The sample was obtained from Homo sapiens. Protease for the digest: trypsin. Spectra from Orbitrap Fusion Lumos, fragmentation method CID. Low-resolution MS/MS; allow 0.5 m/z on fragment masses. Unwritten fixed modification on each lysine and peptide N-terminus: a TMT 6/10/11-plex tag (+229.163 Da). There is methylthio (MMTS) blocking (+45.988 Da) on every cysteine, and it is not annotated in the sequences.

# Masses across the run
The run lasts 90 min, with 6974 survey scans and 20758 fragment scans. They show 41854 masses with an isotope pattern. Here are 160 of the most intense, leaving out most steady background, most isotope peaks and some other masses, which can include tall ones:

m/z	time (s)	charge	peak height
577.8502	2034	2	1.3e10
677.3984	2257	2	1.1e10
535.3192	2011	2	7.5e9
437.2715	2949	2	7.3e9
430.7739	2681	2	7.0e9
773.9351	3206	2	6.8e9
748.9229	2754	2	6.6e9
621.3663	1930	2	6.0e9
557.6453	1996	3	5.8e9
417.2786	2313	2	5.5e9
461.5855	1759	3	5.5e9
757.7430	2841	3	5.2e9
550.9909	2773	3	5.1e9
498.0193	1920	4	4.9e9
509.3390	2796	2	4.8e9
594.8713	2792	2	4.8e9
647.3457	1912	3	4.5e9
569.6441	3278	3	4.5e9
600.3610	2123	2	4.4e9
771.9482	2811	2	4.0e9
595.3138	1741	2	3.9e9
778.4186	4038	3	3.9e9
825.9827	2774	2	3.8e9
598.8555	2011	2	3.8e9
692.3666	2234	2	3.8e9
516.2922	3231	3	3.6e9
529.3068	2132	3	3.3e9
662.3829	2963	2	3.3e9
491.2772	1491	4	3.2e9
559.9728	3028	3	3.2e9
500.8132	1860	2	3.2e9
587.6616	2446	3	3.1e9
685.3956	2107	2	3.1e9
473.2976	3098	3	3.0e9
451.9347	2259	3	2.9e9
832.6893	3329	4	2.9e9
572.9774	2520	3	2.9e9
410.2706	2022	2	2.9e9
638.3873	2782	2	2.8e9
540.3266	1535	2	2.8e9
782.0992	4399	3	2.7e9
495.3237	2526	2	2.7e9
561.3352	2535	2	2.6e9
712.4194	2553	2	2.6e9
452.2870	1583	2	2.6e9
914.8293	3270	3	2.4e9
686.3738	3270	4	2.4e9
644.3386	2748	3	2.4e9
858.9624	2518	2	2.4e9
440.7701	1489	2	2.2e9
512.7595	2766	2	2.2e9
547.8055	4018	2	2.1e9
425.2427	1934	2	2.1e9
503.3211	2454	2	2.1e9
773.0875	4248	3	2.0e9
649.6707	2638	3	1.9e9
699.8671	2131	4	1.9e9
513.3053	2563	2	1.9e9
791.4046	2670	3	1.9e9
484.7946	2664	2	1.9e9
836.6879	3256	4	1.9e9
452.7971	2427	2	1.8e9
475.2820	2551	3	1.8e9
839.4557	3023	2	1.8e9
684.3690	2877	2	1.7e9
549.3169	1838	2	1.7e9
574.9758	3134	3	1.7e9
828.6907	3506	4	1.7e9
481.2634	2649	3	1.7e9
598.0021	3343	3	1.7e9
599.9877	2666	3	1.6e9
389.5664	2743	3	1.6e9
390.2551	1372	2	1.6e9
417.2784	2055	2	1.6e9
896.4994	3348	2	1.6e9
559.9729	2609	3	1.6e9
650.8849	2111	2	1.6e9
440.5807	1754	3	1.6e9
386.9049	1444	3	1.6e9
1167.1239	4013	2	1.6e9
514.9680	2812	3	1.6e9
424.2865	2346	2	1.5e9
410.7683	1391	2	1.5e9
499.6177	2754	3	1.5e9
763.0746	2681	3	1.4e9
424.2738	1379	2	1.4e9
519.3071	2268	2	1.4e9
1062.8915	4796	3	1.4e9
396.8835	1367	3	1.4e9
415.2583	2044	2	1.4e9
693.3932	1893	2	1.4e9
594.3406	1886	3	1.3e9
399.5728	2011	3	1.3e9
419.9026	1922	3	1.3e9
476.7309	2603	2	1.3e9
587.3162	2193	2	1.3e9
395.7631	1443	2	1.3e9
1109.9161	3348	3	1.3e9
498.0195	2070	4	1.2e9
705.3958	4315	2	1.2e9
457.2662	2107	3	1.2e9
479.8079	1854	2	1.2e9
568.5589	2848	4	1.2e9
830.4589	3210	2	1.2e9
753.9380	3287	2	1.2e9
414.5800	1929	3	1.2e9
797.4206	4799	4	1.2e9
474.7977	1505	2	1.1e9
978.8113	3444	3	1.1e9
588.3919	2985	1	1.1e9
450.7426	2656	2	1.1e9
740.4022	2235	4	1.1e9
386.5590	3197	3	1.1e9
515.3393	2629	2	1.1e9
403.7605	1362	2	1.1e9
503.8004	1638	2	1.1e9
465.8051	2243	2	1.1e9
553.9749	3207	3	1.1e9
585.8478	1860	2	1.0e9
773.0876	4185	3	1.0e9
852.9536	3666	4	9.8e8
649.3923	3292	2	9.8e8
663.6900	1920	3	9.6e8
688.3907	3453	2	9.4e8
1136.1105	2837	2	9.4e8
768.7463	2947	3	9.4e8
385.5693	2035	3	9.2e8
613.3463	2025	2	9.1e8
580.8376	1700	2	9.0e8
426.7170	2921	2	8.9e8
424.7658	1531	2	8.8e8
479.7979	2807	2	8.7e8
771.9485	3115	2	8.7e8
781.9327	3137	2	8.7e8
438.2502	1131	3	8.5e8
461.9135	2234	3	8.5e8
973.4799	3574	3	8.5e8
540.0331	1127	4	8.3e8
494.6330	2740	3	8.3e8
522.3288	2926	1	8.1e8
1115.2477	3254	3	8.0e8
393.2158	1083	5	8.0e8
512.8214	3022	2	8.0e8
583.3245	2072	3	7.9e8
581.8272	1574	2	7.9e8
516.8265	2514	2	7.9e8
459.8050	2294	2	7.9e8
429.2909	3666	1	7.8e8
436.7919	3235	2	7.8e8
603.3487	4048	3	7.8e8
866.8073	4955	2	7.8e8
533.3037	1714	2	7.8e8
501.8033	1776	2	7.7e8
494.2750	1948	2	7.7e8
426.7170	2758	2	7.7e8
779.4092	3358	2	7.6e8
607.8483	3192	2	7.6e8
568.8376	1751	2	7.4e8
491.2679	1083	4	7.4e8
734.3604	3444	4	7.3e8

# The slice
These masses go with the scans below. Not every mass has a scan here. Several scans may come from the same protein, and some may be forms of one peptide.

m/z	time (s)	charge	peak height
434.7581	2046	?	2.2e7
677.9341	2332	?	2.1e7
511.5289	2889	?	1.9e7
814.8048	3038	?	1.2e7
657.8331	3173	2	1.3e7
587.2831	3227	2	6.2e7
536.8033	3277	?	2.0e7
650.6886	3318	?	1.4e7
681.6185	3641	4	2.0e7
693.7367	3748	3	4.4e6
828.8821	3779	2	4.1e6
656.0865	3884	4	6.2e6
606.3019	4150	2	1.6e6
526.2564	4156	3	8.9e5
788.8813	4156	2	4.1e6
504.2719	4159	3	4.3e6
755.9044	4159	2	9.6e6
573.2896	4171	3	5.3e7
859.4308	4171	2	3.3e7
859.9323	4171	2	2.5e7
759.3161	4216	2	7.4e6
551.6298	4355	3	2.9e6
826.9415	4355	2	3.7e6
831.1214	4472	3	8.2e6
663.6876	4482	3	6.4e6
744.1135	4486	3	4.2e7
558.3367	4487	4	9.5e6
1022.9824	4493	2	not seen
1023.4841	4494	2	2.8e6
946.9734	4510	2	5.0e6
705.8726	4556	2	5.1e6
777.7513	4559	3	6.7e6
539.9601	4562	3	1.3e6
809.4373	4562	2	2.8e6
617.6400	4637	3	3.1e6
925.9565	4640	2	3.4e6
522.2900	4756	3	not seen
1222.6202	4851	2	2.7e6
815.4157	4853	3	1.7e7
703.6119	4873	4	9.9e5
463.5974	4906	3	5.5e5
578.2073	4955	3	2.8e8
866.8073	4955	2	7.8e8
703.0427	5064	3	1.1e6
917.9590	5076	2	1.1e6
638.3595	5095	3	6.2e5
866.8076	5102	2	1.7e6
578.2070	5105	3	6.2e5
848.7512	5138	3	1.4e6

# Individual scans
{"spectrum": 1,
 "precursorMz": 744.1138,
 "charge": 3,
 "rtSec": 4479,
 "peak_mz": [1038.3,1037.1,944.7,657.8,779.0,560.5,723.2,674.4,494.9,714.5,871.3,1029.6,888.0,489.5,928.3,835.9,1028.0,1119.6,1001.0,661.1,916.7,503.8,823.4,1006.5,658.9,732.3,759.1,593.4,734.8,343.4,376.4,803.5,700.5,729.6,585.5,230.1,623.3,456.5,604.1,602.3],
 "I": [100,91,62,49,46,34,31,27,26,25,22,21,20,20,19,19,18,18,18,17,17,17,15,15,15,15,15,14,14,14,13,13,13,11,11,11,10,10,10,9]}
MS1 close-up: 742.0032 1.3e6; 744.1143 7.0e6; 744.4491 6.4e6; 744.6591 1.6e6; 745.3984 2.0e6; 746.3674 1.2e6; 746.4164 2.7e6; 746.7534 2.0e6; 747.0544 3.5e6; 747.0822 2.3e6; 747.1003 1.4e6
Candidate: ILEENKELENALK (99%)
Assigned peaks: 944.7 (y12++), 657.8 (b7++), 779.0 (b9++), 560.5 (y3), 674.4 (y4), 714.5 (b4), 888.0 (y11++), 489.5 (y2), 928.3 (b12++), 916.7 (y6), 759.1 (y9++), 593.4 (b6++), 343.4 (b1), 376.4 (y1), 803.5 (y5), 585.5 (b3), 456.5 (b2)

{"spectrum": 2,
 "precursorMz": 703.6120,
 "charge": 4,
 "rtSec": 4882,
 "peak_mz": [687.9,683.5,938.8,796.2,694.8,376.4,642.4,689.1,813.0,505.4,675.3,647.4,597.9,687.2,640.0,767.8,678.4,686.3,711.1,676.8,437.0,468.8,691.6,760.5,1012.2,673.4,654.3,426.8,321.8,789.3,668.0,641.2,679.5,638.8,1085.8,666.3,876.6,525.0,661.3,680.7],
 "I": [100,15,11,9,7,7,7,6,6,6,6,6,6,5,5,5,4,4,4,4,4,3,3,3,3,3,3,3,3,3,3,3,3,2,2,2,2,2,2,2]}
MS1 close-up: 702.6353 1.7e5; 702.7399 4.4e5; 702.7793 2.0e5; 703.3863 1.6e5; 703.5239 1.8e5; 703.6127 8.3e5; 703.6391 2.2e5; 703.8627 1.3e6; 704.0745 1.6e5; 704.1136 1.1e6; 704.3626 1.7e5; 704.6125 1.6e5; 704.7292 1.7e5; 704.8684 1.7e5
Candidate: ALCDRDVTVTAIGIGDM[Oxidation]FHEK (99%)
Assigned peaks: 938.8 (b16++), 796.2 (b13++), 376.4 (y1), 642.4 (y3), 505.4 (y2), 675.3 (b10++), 678.4 (b4), 711.1 (b11++), 1012.2 (b17++), 789.3 (y4), 679.5 (b4 M+1), 1085.8 (b18++)

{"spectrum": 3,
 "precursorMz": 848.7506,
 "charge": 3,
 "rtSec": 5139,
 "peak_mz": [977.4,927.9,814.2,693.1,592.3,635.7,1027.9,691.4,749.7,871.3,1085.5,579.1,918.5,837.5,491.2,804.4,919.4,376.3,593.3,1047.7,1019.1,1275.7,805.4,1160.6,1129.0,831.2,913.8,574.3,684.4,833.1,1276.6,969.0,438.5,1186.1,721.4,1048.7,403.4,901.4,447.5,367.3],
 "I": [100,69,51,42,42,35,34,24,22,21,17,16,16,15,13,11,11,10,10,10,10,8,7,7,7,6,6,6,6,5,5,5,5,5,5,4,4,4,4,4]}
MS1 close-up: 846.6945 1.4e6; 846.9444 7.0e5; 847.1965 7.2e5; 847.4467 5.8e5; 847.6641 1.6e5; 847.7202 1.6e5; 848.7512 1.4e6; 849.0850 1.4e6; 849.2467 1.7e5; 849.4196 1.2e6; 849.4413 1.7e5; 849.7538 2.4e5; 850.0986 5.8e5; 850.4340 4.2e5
Candidate: HPSAVTACNLDLENLVTDSNR (99%)
Assigned peaks: 977.4 (b16++), 927.9 (b15++), 814.2 (b13++), 693.1 (b11++), 592.3 (y5), 635.7 (b10++), 1027.9 (b17++), 691.4 (y6), 749.7 (b12++), 871.3 (b14++), 1085.5 (b18++), 579.1 (b9++), 918.5 (y8), 491.2 (y4), 804.4 (y7), 919.4 (y8 M+1), 376.3 (y3), 593.3 (y5 M+1), 1047.7 (y9), 1275.7 (y11), 805.4 (y7 M+1), 1160.6 (y10), 574.3 (y5-H2O), 1276.6 (y11 M+1), 721.4 (b5), 1048.7 (y9 M+1), 901.4 (y8-NH3), 447.5 (b7++), 367.3 (b1)

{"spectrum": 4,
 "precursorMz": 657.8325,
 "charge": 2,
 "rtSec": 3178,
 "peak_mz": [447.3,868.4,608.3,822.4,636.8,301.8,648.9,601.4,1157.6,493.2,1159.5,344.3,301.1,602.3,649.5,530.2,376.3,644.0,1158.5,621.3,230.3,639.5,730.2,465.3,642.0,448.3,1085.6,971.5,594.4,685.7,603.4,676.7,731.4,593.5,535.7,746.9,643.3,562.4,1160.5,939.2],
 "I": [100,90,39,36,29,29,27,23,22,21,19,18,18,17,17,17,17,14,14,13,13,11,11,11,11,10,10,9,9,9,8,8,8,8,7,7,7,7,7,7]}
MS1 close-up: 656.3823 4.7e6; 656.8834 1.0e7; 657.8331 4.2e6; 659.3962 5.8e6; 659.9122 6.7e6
Candidate: NCPYDAK (98%)
Assigned peaks: 447.3 (y2), 868.4 (b5), 822.4 (y5), 648.9 (p-H2O++), 493.2 (b2), 344.3 (b1), 376.3 (y1), 465.3 (a2), 448.3 (y2 M+1), 971.5 (y6), 562.4 (y3), 939.2 (b6)

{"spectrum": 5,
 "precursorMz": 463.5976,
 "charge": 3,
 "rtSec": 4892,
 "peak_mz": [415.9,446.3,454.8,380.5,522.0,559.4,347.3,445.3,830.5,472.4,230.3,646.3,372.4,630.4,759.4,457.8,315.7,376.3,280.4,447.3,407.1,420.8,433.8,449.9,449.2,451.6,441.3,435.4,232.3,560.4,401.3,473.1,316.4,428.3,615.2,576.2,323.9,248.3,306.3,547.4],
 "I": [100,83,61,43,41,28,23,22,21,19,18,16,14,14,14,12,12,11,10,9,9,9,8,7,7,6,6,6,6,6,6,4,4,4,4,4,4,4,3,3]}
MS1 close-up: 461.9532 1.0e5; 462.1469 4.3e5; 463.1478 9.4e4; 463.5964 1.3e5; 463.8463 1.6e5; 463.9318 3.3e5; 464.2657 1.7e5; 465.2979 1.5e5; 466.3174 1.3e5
Candidate: EGMVIALVDGR (99%)
Assigned peaks: 415.9 (b6++), 446.3 (y4), 380.5 (b5++), 522.0 (b8++), 559.4 (y5), 347.3 (y3), 830.5 (b6), 472.4 (b7++), 646.3 (b4), 372.4 (y7++), 630.4 (y6), 759.4 (b5), 457.8 (p-H2O+++), 315.7 (y6++), 280.4 (y5++), 447.3 (y4 M+1), 232.3 (y2), 560.4 (y5 M+1), 428.3 (y4-H2O), 547.4 (b3)

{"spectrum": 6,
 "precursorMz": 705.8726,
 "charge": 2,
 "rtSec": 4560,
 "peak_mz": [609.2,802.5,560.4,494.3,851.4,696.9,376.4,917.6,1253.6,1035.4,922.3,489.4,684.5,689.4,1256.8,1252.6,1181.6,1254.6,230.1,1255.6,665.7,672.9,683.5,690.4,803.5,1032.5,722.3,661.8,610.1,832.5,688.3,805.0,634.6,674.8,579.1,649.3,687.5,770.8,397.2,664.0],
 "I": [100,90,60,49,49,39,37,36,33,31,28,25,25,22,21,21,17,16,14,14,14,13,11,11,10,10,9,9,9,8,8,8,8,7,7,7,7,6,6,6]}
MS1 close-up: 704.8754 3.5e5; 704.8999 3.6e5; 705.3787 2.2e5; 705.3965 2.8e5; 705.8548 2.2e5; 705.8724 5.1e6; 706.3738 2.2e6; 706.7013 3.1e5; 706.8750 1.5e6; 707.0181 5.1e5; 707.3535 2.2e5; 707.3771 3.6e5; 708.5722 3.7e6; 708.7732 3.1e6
Candidate: CDDLEALK (99%)
Assigned peaks: 609.2 (b3), 802.5 (y5), 560.4 (y3), 494.3 (b2), 851.4 (b5), 696.9 (p-H2O++), 376.4 (y1), 917.6 (y6), 1035.4 (b7), 922.3 (b6), 489.4 (y2), 689.4 (y4), 690.4 (y4 M+1), 803.5 (y5 M+1), 1032.5 (y7), 722.3 (b4), 610.1 (b3 M+1)

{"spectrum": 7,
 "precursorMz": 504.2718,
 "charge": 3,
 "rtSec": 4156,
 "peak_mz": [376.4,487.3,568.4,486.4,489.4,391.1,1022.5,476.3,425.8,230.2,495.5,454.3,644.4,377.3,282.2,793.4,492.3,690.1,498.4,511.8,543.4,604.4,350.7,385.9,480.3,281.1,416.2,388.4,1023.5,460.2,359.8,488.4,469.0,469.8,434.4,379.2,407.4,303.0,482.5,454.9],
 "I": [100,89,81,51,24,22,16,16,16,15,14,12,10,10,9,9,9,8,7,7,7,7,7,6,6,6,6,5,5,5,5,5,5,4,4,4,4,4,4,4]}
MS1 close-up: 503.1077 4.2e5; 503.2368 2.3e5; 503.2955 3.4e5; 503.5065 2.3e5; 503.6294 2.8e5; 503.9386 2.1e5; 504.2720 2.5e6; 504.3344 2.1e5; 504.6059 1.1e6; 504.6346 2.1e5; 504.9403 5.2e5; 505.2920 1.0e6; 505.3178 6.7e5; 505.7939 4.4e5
Candidate: ALETCGGDLK (99%)
Assigned peaks: 376.4 (y1), 568.4 (b9++), 489.4 (y2), 1022.5 (b8), 454.3 (b7++), 644.4 (b4), 377.3 (y1 M+1), 793.4 (b5), 498.4 (p-H2O+++), 511.8 (b8++), 543.4 (b3), 604.4 (y3), 388.4 (b5-H2O++), 1023.5 (b8 M+1), 359.8 (y5++), 434.4 (y6++), 303.0 (y3++)

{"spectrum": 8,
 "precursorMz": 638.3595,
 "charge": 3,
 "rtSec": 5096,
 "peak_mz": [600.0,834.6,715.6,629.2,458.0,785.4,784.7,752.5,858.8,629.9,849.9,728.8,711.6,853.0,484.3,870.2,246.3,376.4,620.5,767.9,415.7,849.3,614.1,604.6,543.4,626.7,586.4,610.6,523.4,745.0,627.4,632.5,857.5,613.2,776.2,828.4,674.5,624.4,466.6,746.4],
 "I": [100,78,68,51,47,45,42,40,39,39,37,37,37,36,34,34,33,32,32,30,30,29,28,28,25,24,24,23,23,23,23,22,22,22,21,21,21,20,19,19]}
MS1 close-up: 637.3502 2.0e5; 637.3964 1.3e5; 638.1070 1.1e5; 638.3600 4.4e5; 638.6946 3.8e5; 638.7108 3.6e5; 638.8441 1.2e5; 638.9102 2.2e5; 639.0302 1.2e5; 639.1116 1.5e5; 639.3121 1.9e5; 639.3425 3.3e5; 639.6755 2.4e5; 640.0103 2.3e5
Candidate: SGLAEGLGGNIEQLVAR (90%)
Assigned peaks: 600.0 (b11++), 834.6 (b15++), 715.6 (y6), 458.0 (b8++), 785.4 (b14++), 728.8 (b13++), 870.2 (b16++), 246.3 (y2), 614.1 (y12++), 543.4 (b10++), 586.4 (y5), 632.5 (p-H2O+++), 857.5 (b7), 776.2 (b14-H2O++), 828.4 (y7)

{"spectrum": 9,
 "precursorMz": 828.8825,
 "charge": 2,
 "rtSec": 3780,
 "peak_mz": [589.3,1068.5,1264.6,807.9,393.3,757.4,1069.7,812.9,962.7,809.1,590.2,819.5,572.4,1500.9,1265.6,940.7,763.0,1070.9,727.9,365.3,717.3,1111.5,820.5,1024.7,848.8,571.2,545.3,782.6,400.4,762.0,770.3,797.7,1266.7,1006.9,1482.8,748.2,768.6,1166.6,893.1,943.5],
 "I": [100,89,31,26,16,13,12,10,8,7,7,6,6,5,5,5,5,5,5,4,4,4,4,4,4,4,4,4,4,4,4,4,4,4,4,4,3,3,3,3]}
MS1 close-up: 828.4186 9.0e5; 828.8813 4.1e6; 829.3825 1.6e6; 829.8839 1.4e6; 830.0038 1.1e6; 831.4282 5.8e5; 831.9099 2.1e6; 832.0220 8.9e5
Candidate: YPLNCSDPTSER (90%)
Assigned peaks: 589.3 (y5), 1068.5 (b7), 1264.6 (y11), 393.3 (b1), 1069.7 (b7 M+1), 590.2 (y5 M+1), 572.4 (y5-NH3), 1265.6 (y11 M+1), 365.3 (a1), 717.3 (b4), 571.2 (y5-H2O), 1482.8 (b11)

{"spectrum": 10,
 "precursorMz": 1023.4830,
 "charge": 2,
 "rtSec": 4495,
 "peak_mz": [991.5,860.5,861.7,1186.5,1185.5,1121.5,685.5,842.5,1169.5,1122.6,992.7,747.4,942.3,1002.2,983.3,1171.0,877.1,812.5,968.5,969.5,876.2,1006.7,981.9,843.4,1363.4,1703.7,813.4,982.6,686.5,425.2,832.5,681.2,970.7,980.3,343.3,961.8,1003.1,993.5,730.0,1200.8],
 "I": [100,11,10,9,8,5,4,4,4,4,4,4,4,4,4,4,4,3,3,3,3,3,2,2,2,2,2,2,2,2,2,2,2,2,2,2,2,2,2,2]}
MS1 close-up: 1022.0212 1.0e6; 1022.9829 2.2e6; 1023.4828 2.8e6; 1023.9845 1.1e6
Candidate: ISETSLPPDM[Oxidation]YECLR picked at isotope +1 (60%)
Assigned peaks: 991.5 (y7), 860.5 (b6), 1185.5 (y9), 842.5 (b6-H2O), 1169.5 (b9), 992.7 (y7 M+1), 747.4 (b5), 876.2 (y6), 843.4 (b6-H2O M+1), 832.5 (a6), 343.3 (b1)

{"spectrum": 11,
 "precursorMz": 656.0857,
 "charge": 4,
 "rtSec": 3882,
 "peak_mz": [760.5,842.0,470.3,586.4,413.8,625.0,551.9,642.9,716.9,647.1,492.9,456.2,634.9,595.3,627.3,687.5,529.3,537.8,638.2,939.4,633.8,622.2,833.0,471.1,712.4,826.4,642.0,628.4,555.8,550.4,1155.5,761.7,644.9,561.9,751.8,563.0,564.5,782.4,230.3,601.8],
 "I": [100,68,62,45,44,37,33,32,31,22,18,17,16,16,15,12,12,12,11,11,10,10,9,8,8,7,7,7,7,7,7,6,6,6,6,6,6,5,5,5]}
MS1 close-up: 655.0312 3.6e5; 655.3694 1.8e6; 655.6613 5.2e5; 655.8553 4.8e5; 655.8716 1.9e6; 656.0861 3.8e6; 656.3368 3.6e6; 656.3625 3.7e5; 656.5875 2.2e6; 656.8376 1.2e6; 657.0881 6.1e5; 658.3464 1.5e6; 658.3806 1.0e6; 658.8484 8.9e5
Candidate: HESENLYSIACDKPQQVR (99%)
Assigned peaks: 760.5 (y11++), 842.0 (y12++), 470.3 (b6++), 413.8 (b5++), 625.0 (y8++), 551.9 (b7++), 642.9 (b9-H2O++), 716.9 (y10++), 492.9 (y6++), 595.3 (b8++), 627.3 (y5), 687.5 (b10++), 939.4 (b6), 833.0 (y12-H2O++), 712.4 (b4), 826.4 (b5), 628.4 (y5 M+1), 550.4 (y7++), 561.9 (y12+++)

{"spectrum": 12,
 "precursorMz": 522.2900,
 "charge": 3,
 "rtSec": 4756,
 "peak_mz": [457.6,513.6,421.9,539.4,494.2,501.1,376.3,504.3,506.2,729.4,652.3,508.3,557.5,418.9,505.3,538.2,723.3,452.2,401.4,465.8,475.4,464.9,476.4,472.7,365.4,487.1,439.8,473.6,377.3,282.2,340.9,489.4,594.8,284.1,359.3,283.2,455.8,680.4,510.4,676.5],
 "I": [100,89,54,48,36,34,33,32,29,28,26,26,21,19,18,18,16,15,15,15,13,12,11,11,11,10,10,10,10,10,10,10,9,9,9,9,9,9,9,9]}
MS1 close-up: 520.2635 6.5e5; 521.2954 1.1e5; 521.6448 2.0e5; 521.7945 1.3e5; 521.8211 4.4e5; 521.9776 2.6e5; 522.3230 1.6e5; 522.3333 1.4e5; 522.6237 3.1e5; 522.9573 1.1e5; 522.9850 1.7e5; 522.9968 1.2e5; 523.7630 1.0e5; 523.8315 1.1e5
Candidate: AEDAIIALSNYR (99%)
Assigned peaks: 457.6 (b7++), 513.6 (b8++), 421.9 (b6++), 539.4 (y4), 729.4 (b5), 652.3 (y5), 557.5 (b9++), 418.9 (y7++), 723.3 (y6), 452.2 (y3), 475.4 (y8++)

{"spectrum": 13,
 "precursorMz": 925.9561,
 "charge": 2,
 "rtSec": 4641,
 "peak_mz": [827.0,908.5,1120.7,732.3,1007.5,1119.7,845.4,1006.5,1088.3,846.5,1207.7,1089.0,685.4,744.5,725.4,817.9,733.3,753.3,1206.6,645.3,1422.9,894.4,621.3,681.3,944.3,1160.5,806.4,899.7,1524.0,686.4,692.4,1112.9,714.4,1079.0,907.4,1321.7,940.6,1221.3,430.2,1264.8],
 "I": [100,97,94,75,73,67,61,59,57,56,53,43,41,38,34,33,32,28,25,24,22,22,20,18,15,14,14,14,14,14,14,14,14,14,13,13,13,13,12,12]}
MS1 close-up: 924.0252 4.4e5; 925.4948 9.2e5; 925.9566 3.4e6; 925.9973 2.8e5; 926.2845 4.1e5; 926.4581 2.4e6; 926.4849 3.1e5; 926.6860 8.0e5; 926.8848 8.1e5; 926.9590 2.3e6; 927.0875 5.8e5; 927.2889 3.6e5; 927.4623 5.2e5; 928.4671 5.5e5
Candidate: DLYANTVLSGGTTM[Oxidation]Y (99%)
Assigned peaks: 732.3 (y7), 1119.7 (b8), 845.4 (y8), 1006.5 (b7), 733.3 (y7 M+1), 1206.6 (b9), 645.3 (y6), 621.3 (b3), 944.3 (y9), 806.4 (b5), 692.4 (b4), 907.4 (b6), 430.2 (y3 or a2)

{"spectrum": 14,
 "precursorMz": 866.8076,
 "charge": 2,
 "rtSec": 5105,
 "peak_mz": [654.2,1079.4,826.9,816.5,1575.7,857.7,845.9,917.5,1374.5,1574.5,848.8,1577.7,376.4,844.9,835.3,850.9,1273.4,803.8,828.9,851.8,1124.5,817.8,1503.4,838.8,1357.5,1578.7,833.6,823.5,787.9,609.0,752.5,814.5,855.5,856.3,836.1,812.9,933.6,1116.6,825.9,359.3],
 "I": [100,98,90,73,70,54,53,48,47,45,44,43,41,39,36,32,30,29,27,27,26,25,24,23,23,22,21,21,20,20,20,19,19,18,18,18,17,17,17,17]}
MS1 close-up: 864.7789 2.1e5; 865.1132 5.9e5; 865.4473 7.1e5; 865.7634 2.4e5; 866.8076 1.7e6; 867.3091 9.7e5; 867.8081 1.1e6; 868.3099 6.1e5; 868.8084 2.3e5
Candidate: ETCGCCDCEK (99%)
Assigned peaks: 654.2 (y3), 1079.4 (b7), 857.7 (p-H2O++), 1374.5 (y9), 376.4 (y1), 1273.4 (y8), 1124.5 (y7), 1357.5 (b9), 752.5 (y4-NH3), 359.3 (b1)

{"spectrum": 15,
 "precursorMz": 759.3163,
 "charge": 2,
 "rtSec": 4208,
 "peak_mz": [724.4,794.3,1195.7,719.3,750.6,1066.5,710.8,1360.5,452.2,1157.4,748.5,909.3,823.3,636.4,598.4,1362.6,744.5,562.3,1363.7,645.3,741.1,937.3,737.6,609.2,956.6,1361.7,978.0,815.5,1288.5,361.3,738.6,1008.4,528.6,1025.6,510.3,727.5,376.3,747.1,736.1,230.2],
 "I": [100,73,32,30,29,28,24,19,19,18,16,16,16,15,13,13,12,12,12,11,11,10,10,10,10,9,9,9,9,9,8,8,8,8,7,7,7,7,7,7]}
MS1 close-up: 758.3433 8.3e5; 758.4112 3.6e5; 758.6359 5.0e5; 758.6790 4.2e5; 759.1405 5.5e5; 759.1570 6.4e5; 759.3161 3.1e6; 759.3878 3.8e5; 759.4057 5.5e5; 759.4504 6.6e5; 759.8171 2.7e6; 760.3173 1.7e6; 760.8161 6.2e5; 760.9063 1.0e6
Candidate: MCVDVNECQR (99%)
Assigned peaks: 724.4 (b4), 794.3 (y6), 750.6 (p-H2O++), 1066.5 (b7), 452.2 (y3), 1157.4 (y9), 909.3 (y7), 823.3 (b5), 937.3 (b6), 609.2 (b3), 361.3 (b1), 1008.4 (y8), 510.3 (b2)

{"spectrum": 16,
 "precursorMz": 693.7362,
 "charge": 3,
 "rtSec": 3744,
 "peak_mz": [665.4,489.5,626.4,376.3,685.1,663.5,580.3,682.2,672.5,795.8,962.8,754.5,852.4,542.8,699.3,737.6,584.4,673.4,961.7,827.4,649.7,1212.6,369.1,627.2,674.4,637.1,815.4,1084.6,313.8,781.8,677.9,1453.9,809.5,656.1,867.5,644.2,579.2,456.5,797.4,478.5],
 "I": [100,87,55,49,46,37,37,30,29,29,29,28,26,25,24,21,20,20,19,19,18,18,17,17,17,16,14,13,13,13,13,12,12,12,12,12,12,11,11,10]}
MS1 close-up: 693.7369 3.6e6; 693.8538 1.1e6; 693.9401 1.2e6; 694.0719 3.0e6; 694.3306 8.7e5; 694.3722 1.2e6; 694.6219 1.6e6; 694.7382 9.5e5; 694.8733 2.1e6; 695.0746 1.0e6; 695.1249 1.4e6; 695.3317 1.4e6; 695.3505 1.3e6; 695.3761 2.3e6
Candidate: LIQDQQEQIQHLK (99%)
Assigned peaks: 489.5 (y2), 626.4 (y3), 376.3 (y1), 663.5 (b9++), 795.8 (b11++), 754.5 (y4), 852.4 (b12++), 542.8 (b7++), 699.3 (b4), 737.6 (y4-NH3), 584.4 (b3), 827.4 (b5), 1212.6 (b8), 627.2 (y3 M+1), 1084.6 (b7), 313.8 (y3++), 1453.9 (b10), 809.5 (b5-H2O), 867.5 (y5), 456.5 (b2), 478.5 (b6++)

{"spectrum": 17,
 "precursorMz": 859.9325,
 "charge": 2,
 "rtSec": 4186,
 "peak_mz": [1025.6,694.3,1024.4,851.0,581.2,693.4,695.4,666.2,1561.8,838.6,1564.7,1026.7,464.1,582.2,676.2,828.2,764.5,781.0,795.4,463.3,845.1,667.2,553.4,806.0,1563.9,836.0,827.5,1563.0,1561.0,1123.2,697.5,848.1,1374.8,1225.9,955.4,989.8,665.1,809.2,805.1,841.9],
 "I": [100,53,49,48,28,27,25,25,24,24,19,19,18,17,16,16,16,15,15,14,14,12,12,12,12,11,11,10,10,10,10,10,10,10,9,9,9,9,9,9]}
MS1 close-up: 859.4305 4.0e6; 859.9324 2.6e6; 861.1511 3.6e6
Candidate: DCSLPYATESK picked at isotope +1 (99%)
Assigned peaks: 1025.6 (b7), 694.3 (b4), 1024.4 (y7), 581.2 (b3), 693.4 (y4), 695.4 (b4 M+1), 666.2 (a4), 1026.7 (b7 M+1), 676.2 (b4-H2O), 764.5 (y5), 463.3 (y2)

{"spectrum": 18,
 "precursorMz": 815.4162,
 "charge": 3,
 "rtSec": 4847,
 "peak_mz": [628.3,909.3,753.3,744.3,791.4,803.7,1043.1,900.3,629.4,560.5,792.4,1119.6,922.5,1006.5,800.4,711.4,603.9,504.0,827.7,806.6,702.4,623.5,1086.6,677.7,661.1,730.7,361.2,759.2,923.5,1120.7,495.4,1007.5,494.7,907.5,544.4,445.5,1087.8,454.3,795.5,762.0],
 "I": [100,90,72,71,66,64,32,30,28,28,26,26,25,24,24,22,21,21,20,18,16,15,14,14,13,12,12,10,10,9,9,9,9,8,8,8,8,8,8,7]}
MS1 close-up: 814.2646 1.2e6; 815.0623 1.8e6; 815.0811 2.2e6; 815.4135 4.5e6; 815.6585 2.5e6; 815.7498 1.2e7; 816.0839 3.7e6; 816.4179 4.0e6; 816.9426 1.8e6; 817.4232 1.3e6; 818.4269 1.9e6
Relative to scan 13, this peptide measures about 593.33 Da heavier. Recurring here: that scan's b5, b6, b7 and b8.
Candidate: DLYANTVLSGGTTMYPGIADR (90%)
Assigned peaks: 628.3 (y6), 909.3 (b15++), 791.4 (y7), 629.4 (y6 M+1), 560.5 (b8++), 792.4 (y7 M+1), 1119.6 (b8), 922.5 (y8), 1006.5 (b7), 827.7 (b14++), 806.6 (b5), 702.4 (b12-H2O++), 623.5 (b10-H2O++), 661.1 (b11++), 361.2 (y3), 923.5 (y8 M+1), 1120.7 (b8 M+1), 1007.5 (b7 M+1), 907.5 (b6), 454.3 (b6++), 762.0 (b13++)

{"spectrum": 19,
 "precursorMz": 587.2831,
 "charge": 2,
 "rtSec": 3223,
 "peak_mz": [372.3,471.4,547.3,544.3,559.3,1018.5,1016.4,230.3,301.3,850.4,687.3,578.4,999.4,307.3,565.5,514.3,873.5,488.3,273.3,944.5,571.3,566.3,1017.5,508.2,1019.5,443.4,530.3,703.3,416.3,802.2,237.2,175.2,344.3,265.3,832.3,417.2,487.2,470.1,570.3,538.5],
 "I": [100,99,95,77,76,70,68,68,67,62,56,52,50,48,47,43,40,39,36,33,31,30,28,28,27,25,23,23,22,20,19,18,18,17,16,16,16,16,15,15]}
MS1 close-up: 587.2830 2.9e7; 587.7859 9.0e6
Candidate: AAVDTYCR (99%)
Assigned peaks: 372.3 (b2), 471.4 (b3), 301.3 (b1), 850.4 (b6), 687.3 (b5), 578.4 (p-H2O++), 999.4 (b7), 873.5 (y7), 273.3 (a1), 443.4 (a3), 703.3 (y5), 802.2 (y6), 175.2 (y1), 344.3 (a2), 832.3 (b6-H2O), 487.2 (y3), 470.1 (y3-NH3), 570.3 (y4-H2O)

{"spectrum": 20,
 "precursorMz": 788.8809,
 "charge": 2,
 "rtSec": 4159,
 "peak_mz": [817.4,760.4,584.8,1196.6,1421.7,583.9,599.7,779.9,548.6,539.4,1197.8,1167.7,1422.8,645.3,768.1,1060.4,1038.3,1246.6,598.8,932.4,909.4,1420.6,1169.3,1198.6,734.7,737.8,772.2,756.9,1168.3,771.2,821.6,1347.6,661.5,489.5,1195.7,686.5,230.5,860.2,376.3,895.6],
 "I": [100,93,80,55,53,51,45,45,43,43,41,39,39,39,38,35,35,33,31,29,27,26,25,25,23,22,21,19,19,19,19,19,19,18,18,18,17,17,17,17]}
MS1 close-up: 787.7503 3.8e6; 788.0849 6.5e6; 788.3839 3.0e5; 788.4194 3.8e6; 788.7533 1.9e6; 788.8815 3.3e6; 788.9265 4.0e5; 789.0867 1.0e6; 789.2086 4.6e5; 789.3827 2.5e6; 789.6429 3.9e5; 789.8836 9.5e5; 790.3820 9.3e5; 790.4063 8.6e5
Candidate: TWQDCEYK (99%)
Assigned peaks: 817.4 (y4), 760.4 (b4), 779.9 (p-H2O++), 539.4 (y2), 645.3 (b3), 1060.4 (y6), 1038.3 (b6), 1246.6 (y7), 932.4 (y5), 909.4 (b5), 376.3 (y1)

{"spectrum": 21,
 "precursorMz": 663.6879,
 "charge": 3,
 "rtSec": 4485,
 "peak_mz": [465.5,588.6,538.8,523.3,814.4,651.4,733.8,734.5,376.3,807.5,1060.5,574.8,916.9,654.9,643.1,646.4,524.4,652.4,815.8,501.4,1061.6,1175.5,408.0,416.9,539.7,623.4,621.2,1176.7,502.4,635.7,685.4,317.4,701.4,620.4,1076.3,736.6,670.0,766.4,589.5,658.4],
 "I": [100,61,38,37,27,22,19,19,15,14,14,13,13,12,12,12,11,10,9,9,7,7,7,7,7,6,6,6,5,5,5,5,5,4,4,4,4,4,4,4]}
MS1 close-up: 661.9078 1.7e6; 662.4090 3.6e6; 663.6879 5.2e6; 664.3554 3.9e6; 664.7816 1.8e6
Candidate: RDSPEDFVYQFK (99%)
Assigned peaks: 465.5 (b6++), 588.6 (y7++ or b8++), 538.8 (b7++), 523.3 (y2), 814.4 (y4 or b5), 651.4 (y3), 733.8 (b10++), 376.3 (y1), 807.5 (b11++), 1060.5 (y6), 524.4 (y2 M+1), 652.4 (y3 M+1), 501.4 (b2), 1061.6 (y6 M+1), 685.4 (b4), 701.4 (y9++), 670.0 (b9++)

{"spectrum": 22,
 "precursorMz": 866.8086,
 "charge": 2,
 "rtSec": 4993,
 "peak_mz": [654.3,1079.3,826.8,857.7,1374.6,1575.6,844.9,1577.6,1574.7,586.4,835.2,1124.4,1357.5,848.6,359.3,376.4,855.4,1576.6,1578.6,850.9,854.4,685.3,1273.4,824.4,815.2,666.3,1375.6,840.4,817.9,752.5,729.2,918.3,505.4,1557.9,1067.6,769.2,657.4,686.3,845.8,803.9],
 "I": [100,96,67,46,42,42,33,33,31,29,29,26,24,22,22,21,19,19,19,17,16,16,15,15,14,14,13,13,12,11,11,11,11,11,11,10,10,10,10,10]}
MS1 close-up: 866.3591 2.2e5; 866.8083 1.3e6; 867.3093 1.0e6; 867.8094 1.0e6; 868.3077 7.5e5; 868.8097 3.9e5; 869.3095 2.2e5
The same precursor as scan 14, but 2 min earlier. Recurring here: scan 14's b1, b7, y1, y3, y7, y8 and y9.
Candidate: ETCGCCDCEK (99%)
Assigned peaks: 654.3 (y3), 1079.3 (b7), 857.7 (p-H2O++), 1374.6 (y9), 1124.4 (y7), 1357.5 (b9 or y9-NH3), 359.3 (b1), 376.4 (y1), 1273.4 (y8), 815.2 (b5), 666.3 (b4), 1375.6 (y9 M+1), 752.5 (y4-NH3), 918.3 (y5), 505.4 (y2), 1067.6 (y6), 769.2 (y4)

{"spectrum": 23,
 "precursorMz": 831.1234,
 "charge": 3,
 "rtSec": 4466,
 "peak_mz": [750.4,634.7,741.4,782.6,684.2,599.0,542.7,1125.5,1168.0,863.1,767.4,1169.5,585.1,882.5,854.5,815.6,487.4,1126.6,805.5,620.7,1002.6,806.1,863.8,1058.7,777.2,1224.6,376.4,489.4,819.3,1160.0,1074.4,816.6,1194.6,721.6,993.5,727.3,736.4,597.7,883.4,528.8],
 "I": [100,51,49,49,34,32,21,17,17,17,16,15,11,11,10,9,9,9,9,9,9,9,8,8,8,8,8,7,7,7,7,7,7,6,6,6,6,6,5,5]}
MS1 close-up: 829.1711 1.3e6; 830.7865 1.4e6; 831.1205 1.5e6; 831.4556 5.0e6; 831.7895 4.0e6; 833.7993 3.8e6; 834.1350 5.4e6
Candidate: DLKPGNLAVNEDCELK (99%)
Assigned peaks: 750.4 (y4-NH3), 634.7 (b8++), 741.4 (b10++), 684.2 (b9++), 599.0 (b7++), 542.7 (b6++), 1125.5 (y7), 863.1 (b12++), 767.4 (y4), 882.5 (y5), 815.6 (b3), 1126.6 (y7 M+1), 805.5 (b11++), 1058.7 (b15++), 1224.6 (y8), 376.4 (y1), 489.4 (y2), 1074.4 (y15++), 883.4 (y5 M+1)

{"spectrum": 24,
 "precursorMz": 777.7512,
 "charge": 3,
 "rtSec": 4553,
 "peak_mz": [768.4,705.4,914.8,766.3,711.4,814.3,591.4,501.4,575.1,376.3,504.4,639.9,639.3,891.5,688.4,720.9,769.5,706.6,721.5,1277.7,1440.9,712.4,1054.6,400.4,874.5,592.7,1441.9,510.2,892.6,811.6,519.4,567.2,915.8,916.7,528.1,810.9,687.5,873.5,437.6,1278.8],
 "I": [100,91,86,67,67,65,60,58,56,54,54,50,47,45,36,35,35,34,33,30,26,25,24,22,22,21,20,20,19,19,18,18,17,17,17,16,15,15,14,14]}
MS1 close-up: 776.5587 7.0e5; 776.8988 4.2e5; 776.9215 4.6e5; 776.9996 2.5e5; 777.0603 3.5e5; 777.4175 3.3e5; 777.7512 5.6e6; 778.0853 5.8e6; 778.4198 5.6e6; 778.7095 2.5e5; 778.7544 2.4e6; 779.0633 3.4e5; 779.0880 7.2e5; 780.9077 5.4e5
Candidate: AVTPLGPPDAEYWNSQK (99%)
Assigned peaks: 768.4 (b6), 705.4 (y4), 914.8 (b15++), 711.4 (b5), 814.3 (b13++), 591.4 (y3), 501.4 (b3), 575.1 (b10++), 376.3 (y1), 504.4 (y2), 639.3 (b11++), 891.5 (y5), 688.4 (y4-NH3), 720.9 (b12++), 769.5 (b6 M+1), 1277.7 (b11), 1440.9 (b12), 712.4 (b5 M+1), 1054.6 (y6), 400.4 (b2), 874.5 (y5-NH3), 592.7 (y7++), 1441.9 (b12 M+1), 892.6 (y5 M+1), 528.1 (y6++), 810.9 (y12++), 687.5 (y4-H2O), 873.5 (y5-H2O), 1278.8 (b11 M+1)

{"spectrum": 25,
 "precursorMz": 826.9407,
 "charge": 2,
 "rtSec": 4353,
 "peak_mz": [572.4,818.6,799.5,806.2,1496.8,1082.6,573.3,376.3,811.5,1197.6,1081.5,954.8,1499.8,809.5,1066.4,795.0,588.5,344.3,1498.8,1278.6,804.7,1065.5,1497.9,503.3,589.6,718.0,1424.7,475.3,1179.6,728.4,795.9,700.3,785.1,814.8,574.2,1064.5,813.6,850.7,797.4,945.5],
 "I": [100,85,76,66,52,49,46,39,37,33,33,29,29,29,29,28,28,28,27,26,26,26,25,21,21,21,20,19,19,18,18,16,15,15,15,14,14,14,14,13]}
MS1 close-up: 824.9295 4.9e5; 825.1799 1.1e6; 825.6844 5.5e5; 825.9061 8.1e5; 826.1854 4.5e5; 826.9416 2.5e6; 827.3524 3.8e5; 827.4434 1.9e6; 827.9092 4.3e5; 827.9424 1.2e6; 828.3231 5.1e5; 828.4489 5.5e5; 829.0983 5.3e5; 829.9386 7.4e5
Candidate: NIDQCSEIVK (99%)
Assigned peaks: 572.4 (b3), 573.3 (b3 M+1), 376.3 (y1), 1081.5 (y7), 588.5 (y3), 344.3 (b1), 804.7 (y5), 1065.5 (b7), 475.3 (y2), 1179.6 (y8-NH3), 700.3 (b4)

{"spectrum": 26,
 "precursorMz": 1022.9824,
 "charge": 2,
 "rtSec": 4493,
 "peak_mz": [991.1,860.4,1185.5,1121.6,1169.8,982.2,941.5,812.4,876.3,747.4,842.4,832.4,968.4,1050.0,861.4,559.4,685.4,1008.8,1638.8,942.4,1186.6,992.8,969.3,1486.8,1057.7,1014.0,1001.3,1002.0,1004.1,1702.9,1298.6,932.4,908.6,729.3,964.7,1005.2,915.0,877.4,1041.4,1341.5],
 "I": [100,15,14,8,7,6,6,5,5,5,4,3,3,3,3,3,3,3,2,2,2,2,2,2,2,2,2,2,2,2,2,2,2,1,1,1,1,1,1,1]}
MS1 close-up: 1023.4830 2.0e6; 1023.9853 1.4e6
Candidate: ISETSLPPDM[Oxidation]YECLR (99%)
Assigned peaks: 860.4 (b6), 1185.5 (y9), 1169.8 (b9), 876.3 (y6), 747.4 (b5), 842.4 (b6-H2O), 832.4 (a6), 861.4 (b6 M+1), 559.4 (b3), 1186.6 (y9 M+1), 877.4 (y6 M+1)

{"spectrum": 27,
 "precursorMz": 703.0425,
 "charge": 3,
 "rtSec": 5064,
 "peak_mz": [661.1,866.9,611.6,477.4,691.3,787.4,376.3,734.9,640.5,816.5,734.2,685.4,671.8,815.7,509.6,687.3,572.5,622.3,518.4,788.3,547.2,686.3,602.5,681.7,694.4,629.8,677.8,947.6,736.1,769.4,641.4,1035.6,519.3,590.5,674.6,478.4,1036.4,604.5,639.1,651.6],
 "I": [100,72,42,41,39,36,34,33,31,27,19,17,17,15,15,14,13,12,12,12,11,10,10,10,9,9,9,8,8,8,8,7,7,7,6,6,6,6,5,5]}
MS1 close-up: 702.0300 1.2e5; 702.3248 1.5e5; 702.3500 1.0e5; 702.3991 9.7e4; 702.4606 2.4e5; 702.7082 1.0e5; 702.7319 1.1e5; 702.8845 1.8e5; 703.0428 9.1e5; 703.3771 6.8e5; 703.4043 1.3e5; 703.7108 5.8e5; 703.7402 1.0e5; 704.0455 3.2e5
Candidate: NEFSQTVGEVFYTK (90%)
Assigned peaks: 661.1 (b10++), 866.9 (b13++), 611.6 (b9++), 477.4 (y2), 787.4 (y4), 376.3 (y1), 734.9 (b11++), 640.5 (y3), 815.7 (b12++), 622.3 (y3-H2O), 518.4 (b7++), 788.3 (y4 M+1), 547.2 (b8++), 602.5 (b9-H2O++ or b3-H2O), 769.4 (y4-H2O), 641.4 (y3 M+1), 1035.6 (b7), 478.4 (y2 M+1), 1036.4 (b7 M+1)

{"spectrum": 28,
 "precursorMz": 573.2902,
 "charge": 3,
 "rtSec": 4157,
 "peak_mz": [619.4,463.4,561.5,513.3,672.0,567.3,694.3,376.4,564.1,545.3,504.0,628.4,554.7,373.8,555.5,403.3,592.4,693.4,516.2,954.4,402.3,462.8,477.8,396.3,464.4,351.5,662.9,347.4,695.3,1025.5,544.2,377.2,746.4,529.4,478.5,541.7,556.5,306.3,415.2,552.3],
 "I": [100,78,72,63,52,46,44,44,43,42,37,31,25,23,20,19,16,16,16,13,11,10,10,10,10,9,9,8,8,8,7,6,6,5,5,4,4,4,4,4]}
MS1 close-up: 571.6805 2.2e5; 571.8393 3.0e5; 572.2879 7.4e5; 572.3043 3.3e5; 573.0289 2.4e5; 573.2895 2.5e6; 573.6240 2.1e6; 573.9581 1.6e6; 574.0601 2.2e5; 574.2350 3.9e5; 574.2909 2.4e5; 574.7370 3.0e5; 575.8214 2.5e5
Candidate: DCSLPYATESK (99%)
Assigned peaks: 619.4 (b9-H2O++), 463.4 (y2), 513.3 (b7++ or y7++), 672.0 (b10++), 567.3 (p-H2O+++), 694.3 (b4), 376.4 (y1), 564.1 (b8++), 628.4 (b9++), 554.7 (b8-H2O++), 373.8 (y5-H2O++), 592.4 (y3), 693.4 (y4), 954.4 (b6), 477.8 (b6++), 396.3 (b5++), 662.9 (b10-H2O++), 347.4 (y4++), 695.3 (b4 M+1), 1025.5 (b7), 377.2 (y1 M+1), 746.4 (y5-H2O)

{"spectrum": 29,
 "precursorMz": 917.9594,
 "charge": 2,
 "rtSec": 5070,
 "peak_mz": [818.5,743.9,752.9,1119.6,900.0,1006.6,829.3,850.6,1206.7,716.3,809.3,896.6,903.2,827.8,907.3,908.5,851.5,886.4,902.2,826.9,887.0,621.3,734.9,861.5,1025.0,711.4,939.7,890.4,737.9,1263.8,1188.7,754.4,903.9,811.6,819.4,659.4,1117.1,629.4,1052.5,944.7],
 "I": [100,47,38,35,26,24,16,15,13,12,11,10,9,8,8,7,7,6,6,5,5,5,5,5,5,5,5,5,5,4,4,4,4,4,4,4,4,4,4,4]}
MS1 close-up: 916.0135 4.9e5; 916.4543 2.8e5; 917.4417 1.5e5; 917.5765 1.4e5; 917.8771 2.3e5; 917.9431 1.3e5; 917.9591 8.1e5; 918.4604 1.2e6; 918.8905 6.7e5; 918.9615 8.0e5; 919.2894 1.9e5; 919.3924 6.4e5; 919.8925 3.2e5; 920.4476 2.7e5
Compared with scan 13, the neutral mass is about 15.99 Da lighter. Recurring here: scan 13's b3, b6, b7, b8 and b9. Shifted by that mass: scan 13's y6 to 629.4, y7 to 716.3, y8 to 829.3.
Candidate: DLYANTVLSGGTTMY (90%)
Assigned peaks: 1119.6 (b8), 1006.6 (b7), 829.3 (y8), 1206.7 (b9), 716.3 (y7), 907.3 (b6), 621.3 (b3), 890.4 (b6-NH3), 1263.8 (b10), 1188.7 (b9-H2O), 629.4 (y6)

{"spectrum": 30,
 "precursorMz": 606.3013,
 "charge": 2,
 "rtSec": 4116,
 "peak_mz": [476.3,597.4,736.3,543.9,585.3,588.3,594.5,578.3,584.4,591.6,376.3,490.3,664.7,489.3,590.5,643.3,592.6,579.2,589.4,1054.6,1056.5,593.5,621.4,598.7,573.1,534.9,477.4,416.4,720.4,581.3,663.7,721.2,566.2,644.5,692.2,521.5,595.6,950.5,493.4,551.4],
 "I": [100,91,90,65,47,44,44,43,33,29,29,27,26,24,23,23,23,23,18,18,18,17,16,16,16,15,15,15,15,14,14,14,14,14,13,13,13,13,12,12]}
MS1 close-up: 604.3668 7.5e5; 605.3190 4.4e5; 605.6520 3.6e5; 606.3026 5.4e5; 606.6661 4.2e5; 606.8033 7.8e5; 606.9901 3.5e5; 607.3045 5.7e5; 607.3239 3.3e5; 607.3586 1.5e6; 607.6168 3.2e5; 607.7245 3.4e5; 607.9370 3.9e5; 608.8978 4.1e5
Candidate: CLEDLTSR (90%)
Assigned peaks: 476.3 (y4), 597.4 (p-H2O++), 736.3 (b4), 591.6 (y5), 621.4 (b3), 477.4 (y4 M+1), 720.4 (y6), 950.5 (b6)

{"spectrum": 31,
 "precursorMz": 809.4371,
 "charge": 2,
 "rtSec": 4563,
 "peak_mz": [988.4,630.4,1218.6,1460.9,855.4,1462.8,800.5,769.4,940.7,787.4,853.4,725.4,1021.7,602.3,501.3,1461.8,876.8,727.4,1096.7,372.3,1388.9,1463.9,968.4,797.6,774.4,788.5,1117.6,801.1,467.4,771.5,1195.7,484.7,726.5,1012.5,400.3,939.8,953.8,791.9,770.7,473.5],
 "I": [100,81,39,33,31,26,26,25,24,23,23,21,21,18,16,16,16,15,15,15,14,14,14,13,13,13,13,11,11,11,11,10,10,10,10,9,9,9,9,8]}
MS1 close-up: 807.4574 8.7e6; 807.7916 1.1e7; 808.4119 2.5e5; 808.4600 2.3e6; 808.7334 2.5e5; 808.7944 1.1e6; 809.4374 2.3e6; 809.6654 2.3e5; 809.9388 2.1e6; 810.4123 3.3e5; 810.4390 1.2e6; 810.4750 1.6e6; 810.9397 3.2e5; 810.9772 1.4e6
Candidate: GLTEPQIQVVCR (99%)
Assigned peaks: 988.4 (y8), 630.4 (b4), 1218.6 (y10), 855.4 (b6), 800.5 (p-H2O++), 602.3 (a4), 501.3 (b3), 727.4 (b5), 1096.7 (b8), 372.3 (a2), 1117.6 (y9), 1195.7 (b9), 400.3 (b2), 473.5 (a3)

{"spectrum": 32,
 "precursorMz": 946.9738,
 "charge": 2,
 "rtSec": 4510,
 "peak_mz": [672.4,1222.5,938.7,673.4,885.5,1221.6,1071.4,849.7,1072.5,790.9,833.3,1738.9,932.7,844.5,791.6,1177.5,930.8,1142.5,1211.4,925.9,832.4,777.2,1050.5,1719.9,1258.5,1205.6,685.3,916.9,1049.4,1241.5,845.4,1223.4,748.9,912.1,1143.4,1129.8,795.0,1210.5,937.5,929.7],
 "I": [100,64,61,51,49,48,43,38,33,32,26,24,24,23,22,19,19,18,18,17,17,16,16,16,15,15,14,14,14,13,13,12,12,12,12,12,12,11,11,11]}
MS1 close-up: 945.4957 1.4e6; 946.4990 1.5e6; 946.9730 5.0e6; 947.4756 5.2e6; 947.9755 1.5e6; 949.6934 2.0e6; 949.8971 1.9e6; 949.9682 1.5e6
Candidate: SECLNNIGDSSPLIR (60%)
Assigned peaks: 672.4 (y6), 673.4 (y6 M+1), 1221.6 (b9), 1071.4 (y10), 1072.5 (y10 M+1), 844.5 (y8), 1049.4 (b7), 845.4 (y8 M+1)

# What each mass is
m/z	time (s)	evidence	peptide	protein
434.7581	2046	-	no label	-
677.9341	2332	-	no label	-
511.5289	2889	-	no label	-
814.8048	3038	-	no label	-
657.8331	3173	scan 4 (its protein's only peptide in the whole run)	NCPYDAK	ZC3HAV1 (rests on one peptide)
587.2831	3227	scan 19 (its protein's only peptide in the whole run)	AAVDTYCR	HLA-DRB1 (or a close relative) (rests on one peptide)
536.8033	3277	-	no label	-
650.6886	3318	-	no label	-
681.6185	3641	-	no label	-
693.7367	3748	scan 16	LIQDQQEQIQHLK	RAD50
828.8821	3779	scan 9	YPLNCSDPTSER	PTPN6
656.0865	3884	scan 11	HESENLYSIACDKPQQVR	COL6A2
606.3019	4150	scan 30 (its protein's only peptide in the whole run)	CLEDLTSR	NUP85 (rests on one peptide)
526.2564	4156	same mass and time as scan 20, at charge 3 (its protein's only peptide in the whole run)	TWQDCEYK	KNG1 (rests on one peptide)
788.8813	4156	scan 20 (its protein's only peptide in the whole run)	TWQDCEYK	KNG1 (rests on one peptide)
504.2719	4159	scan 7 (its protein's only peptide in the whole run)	ALETCGGDLK	TSFM (rests on one peptide)
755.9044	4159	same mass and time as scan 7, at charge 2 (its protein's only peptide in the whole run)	ALETCGGDLK	TSFM (rests on one peptide)
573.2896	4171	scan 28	DCSLPYATESK	FBLN1
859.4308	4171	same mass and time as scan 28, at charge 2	DCSLPYATESK	FBLN1
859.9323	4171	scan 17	DCSLPYATESK picked at isotope +1	FBLN1
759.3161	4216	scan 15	MCVDVNECQR	FBLN1
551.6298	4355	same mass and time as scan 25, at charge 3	NIDQCSEIVK	RAD50
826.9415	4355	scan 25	NIDQCSEIVK	RAD50
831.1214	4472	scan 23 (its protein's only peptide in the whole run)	DLKPGNLAVNEDCELK	MAPK12 (or a close relative) (rests on one peptide)
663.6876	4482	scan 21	RDSPEDFVYQFK	HLA-DQB1
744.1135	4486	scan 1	ILEENKELENALK	FAP
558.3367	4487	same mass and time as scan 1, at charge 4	ILEENKELENALK	FAP
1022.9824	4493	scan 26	ISETSLPPDM[Oxidation]YECLR	LUM
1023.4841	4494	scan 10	ISETSLPPDM[Oxidation]YECLR picked at isotope +1 (uncertain)	LUM, if the peptide is right
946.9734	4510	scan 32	SECLNNIGDSSPLIR (uncertain)	TNPO1, if the peptide is right
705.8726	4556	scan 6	CDDLEALK	ITGB1
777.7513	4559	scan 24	AVTPLGPPDAEYWNSQK	HLA-DQB1
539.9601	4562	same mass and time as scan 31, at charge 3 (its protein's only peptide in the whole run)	GLTEPQIQVVCR	STK10 (rests on one peptide)
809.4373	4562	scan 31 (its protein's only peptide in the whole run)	GLTEPQIQVVCR	STK10 (rests on one peptide)
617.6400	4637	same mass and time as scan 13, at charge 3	DLYANTVLSGGTTM[Oxidation]Y	ACTG1 (or a close relative)
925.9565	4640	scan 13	DLYANTVLSGGTTM[Oxidation]Y	ACTG1 (or a close relative)
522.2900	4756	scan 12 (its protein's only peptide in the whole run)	AEDAIIALSNYR	MTMR3 (rests on one peptide)
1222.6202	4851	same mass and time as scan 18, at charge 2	DLYANTVLSGGTTMYPGIADR	ACTG1 (or a close relative)
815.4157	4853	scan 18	DLYANTVLSGGTTMYPGIADR	ACTG1 (or a close relative)
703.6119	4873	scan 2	ALCDRDVTVTAIGIGDM[Oxidation]FHEK	COL6A2
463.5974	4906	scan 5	EGMVIALVDGR	FAP
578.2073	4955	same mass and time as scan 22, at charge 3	ETCGCCDCEK	COL6A2
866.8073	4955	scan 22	ETCGCCDCEK	COL6A2
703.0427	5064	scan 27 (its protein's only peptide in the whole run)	NEFSQTVGEVFYTK	SLC44A4 (rests on one peptide)
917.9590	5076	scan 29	DLYANTVLSGGTTMY	ACTG1 (or a close relative)
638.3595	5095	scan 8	SGLAEGLGGNIEQLVAR	TNPO1
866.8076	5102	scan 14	ETCGCCDCEK	COL6A2
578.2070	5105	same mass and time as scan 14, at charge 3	ETCGCCDCEK	COL6A2
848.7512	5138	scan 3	HPSAVTACNLDLENLVTDSNR	COPG1

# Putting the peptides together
- Scans 1 and 5: 2 peptides of Prolyl endopeptidase FAP (FAP, Q12884). These scans cover residues 487-499 and 565-575 of its 760 residues.
- Scans 2, 11, 14 and 22: 3 peptides of Collagen alpha-2(VI) chain (COL6A2, P12110). These scans cover residues 600-609 and 746-784 of its 1019 residues.
- Scans 13, 18 and 29: 2 peptides of Actin, cytoplasmic 2 (ACTG1, P63261). These scans cover residues 292-312 of its 375 residues. Each could also come from a close relative.
- Scans 15, 17 and 28: 2 peptides of Fibulin-1 (FBLN1, P23142). These scans cover residues 49-59 and 396-405 of its 703 residues.
- Scans 16 and 25: 2 peptides of DNA repair protein RAD50 (RAD50, Q92878). These scans cover residues 852-864 and 1292-1301 of its 1312 residues.
- Scans 21 and 24: 2 peptides of HLA class II histocompatibility antigen, DQ beta 1 chain (HLA-DQB1, P01920). These scans cover residues 33-44 and 81-97 of its 261 residues.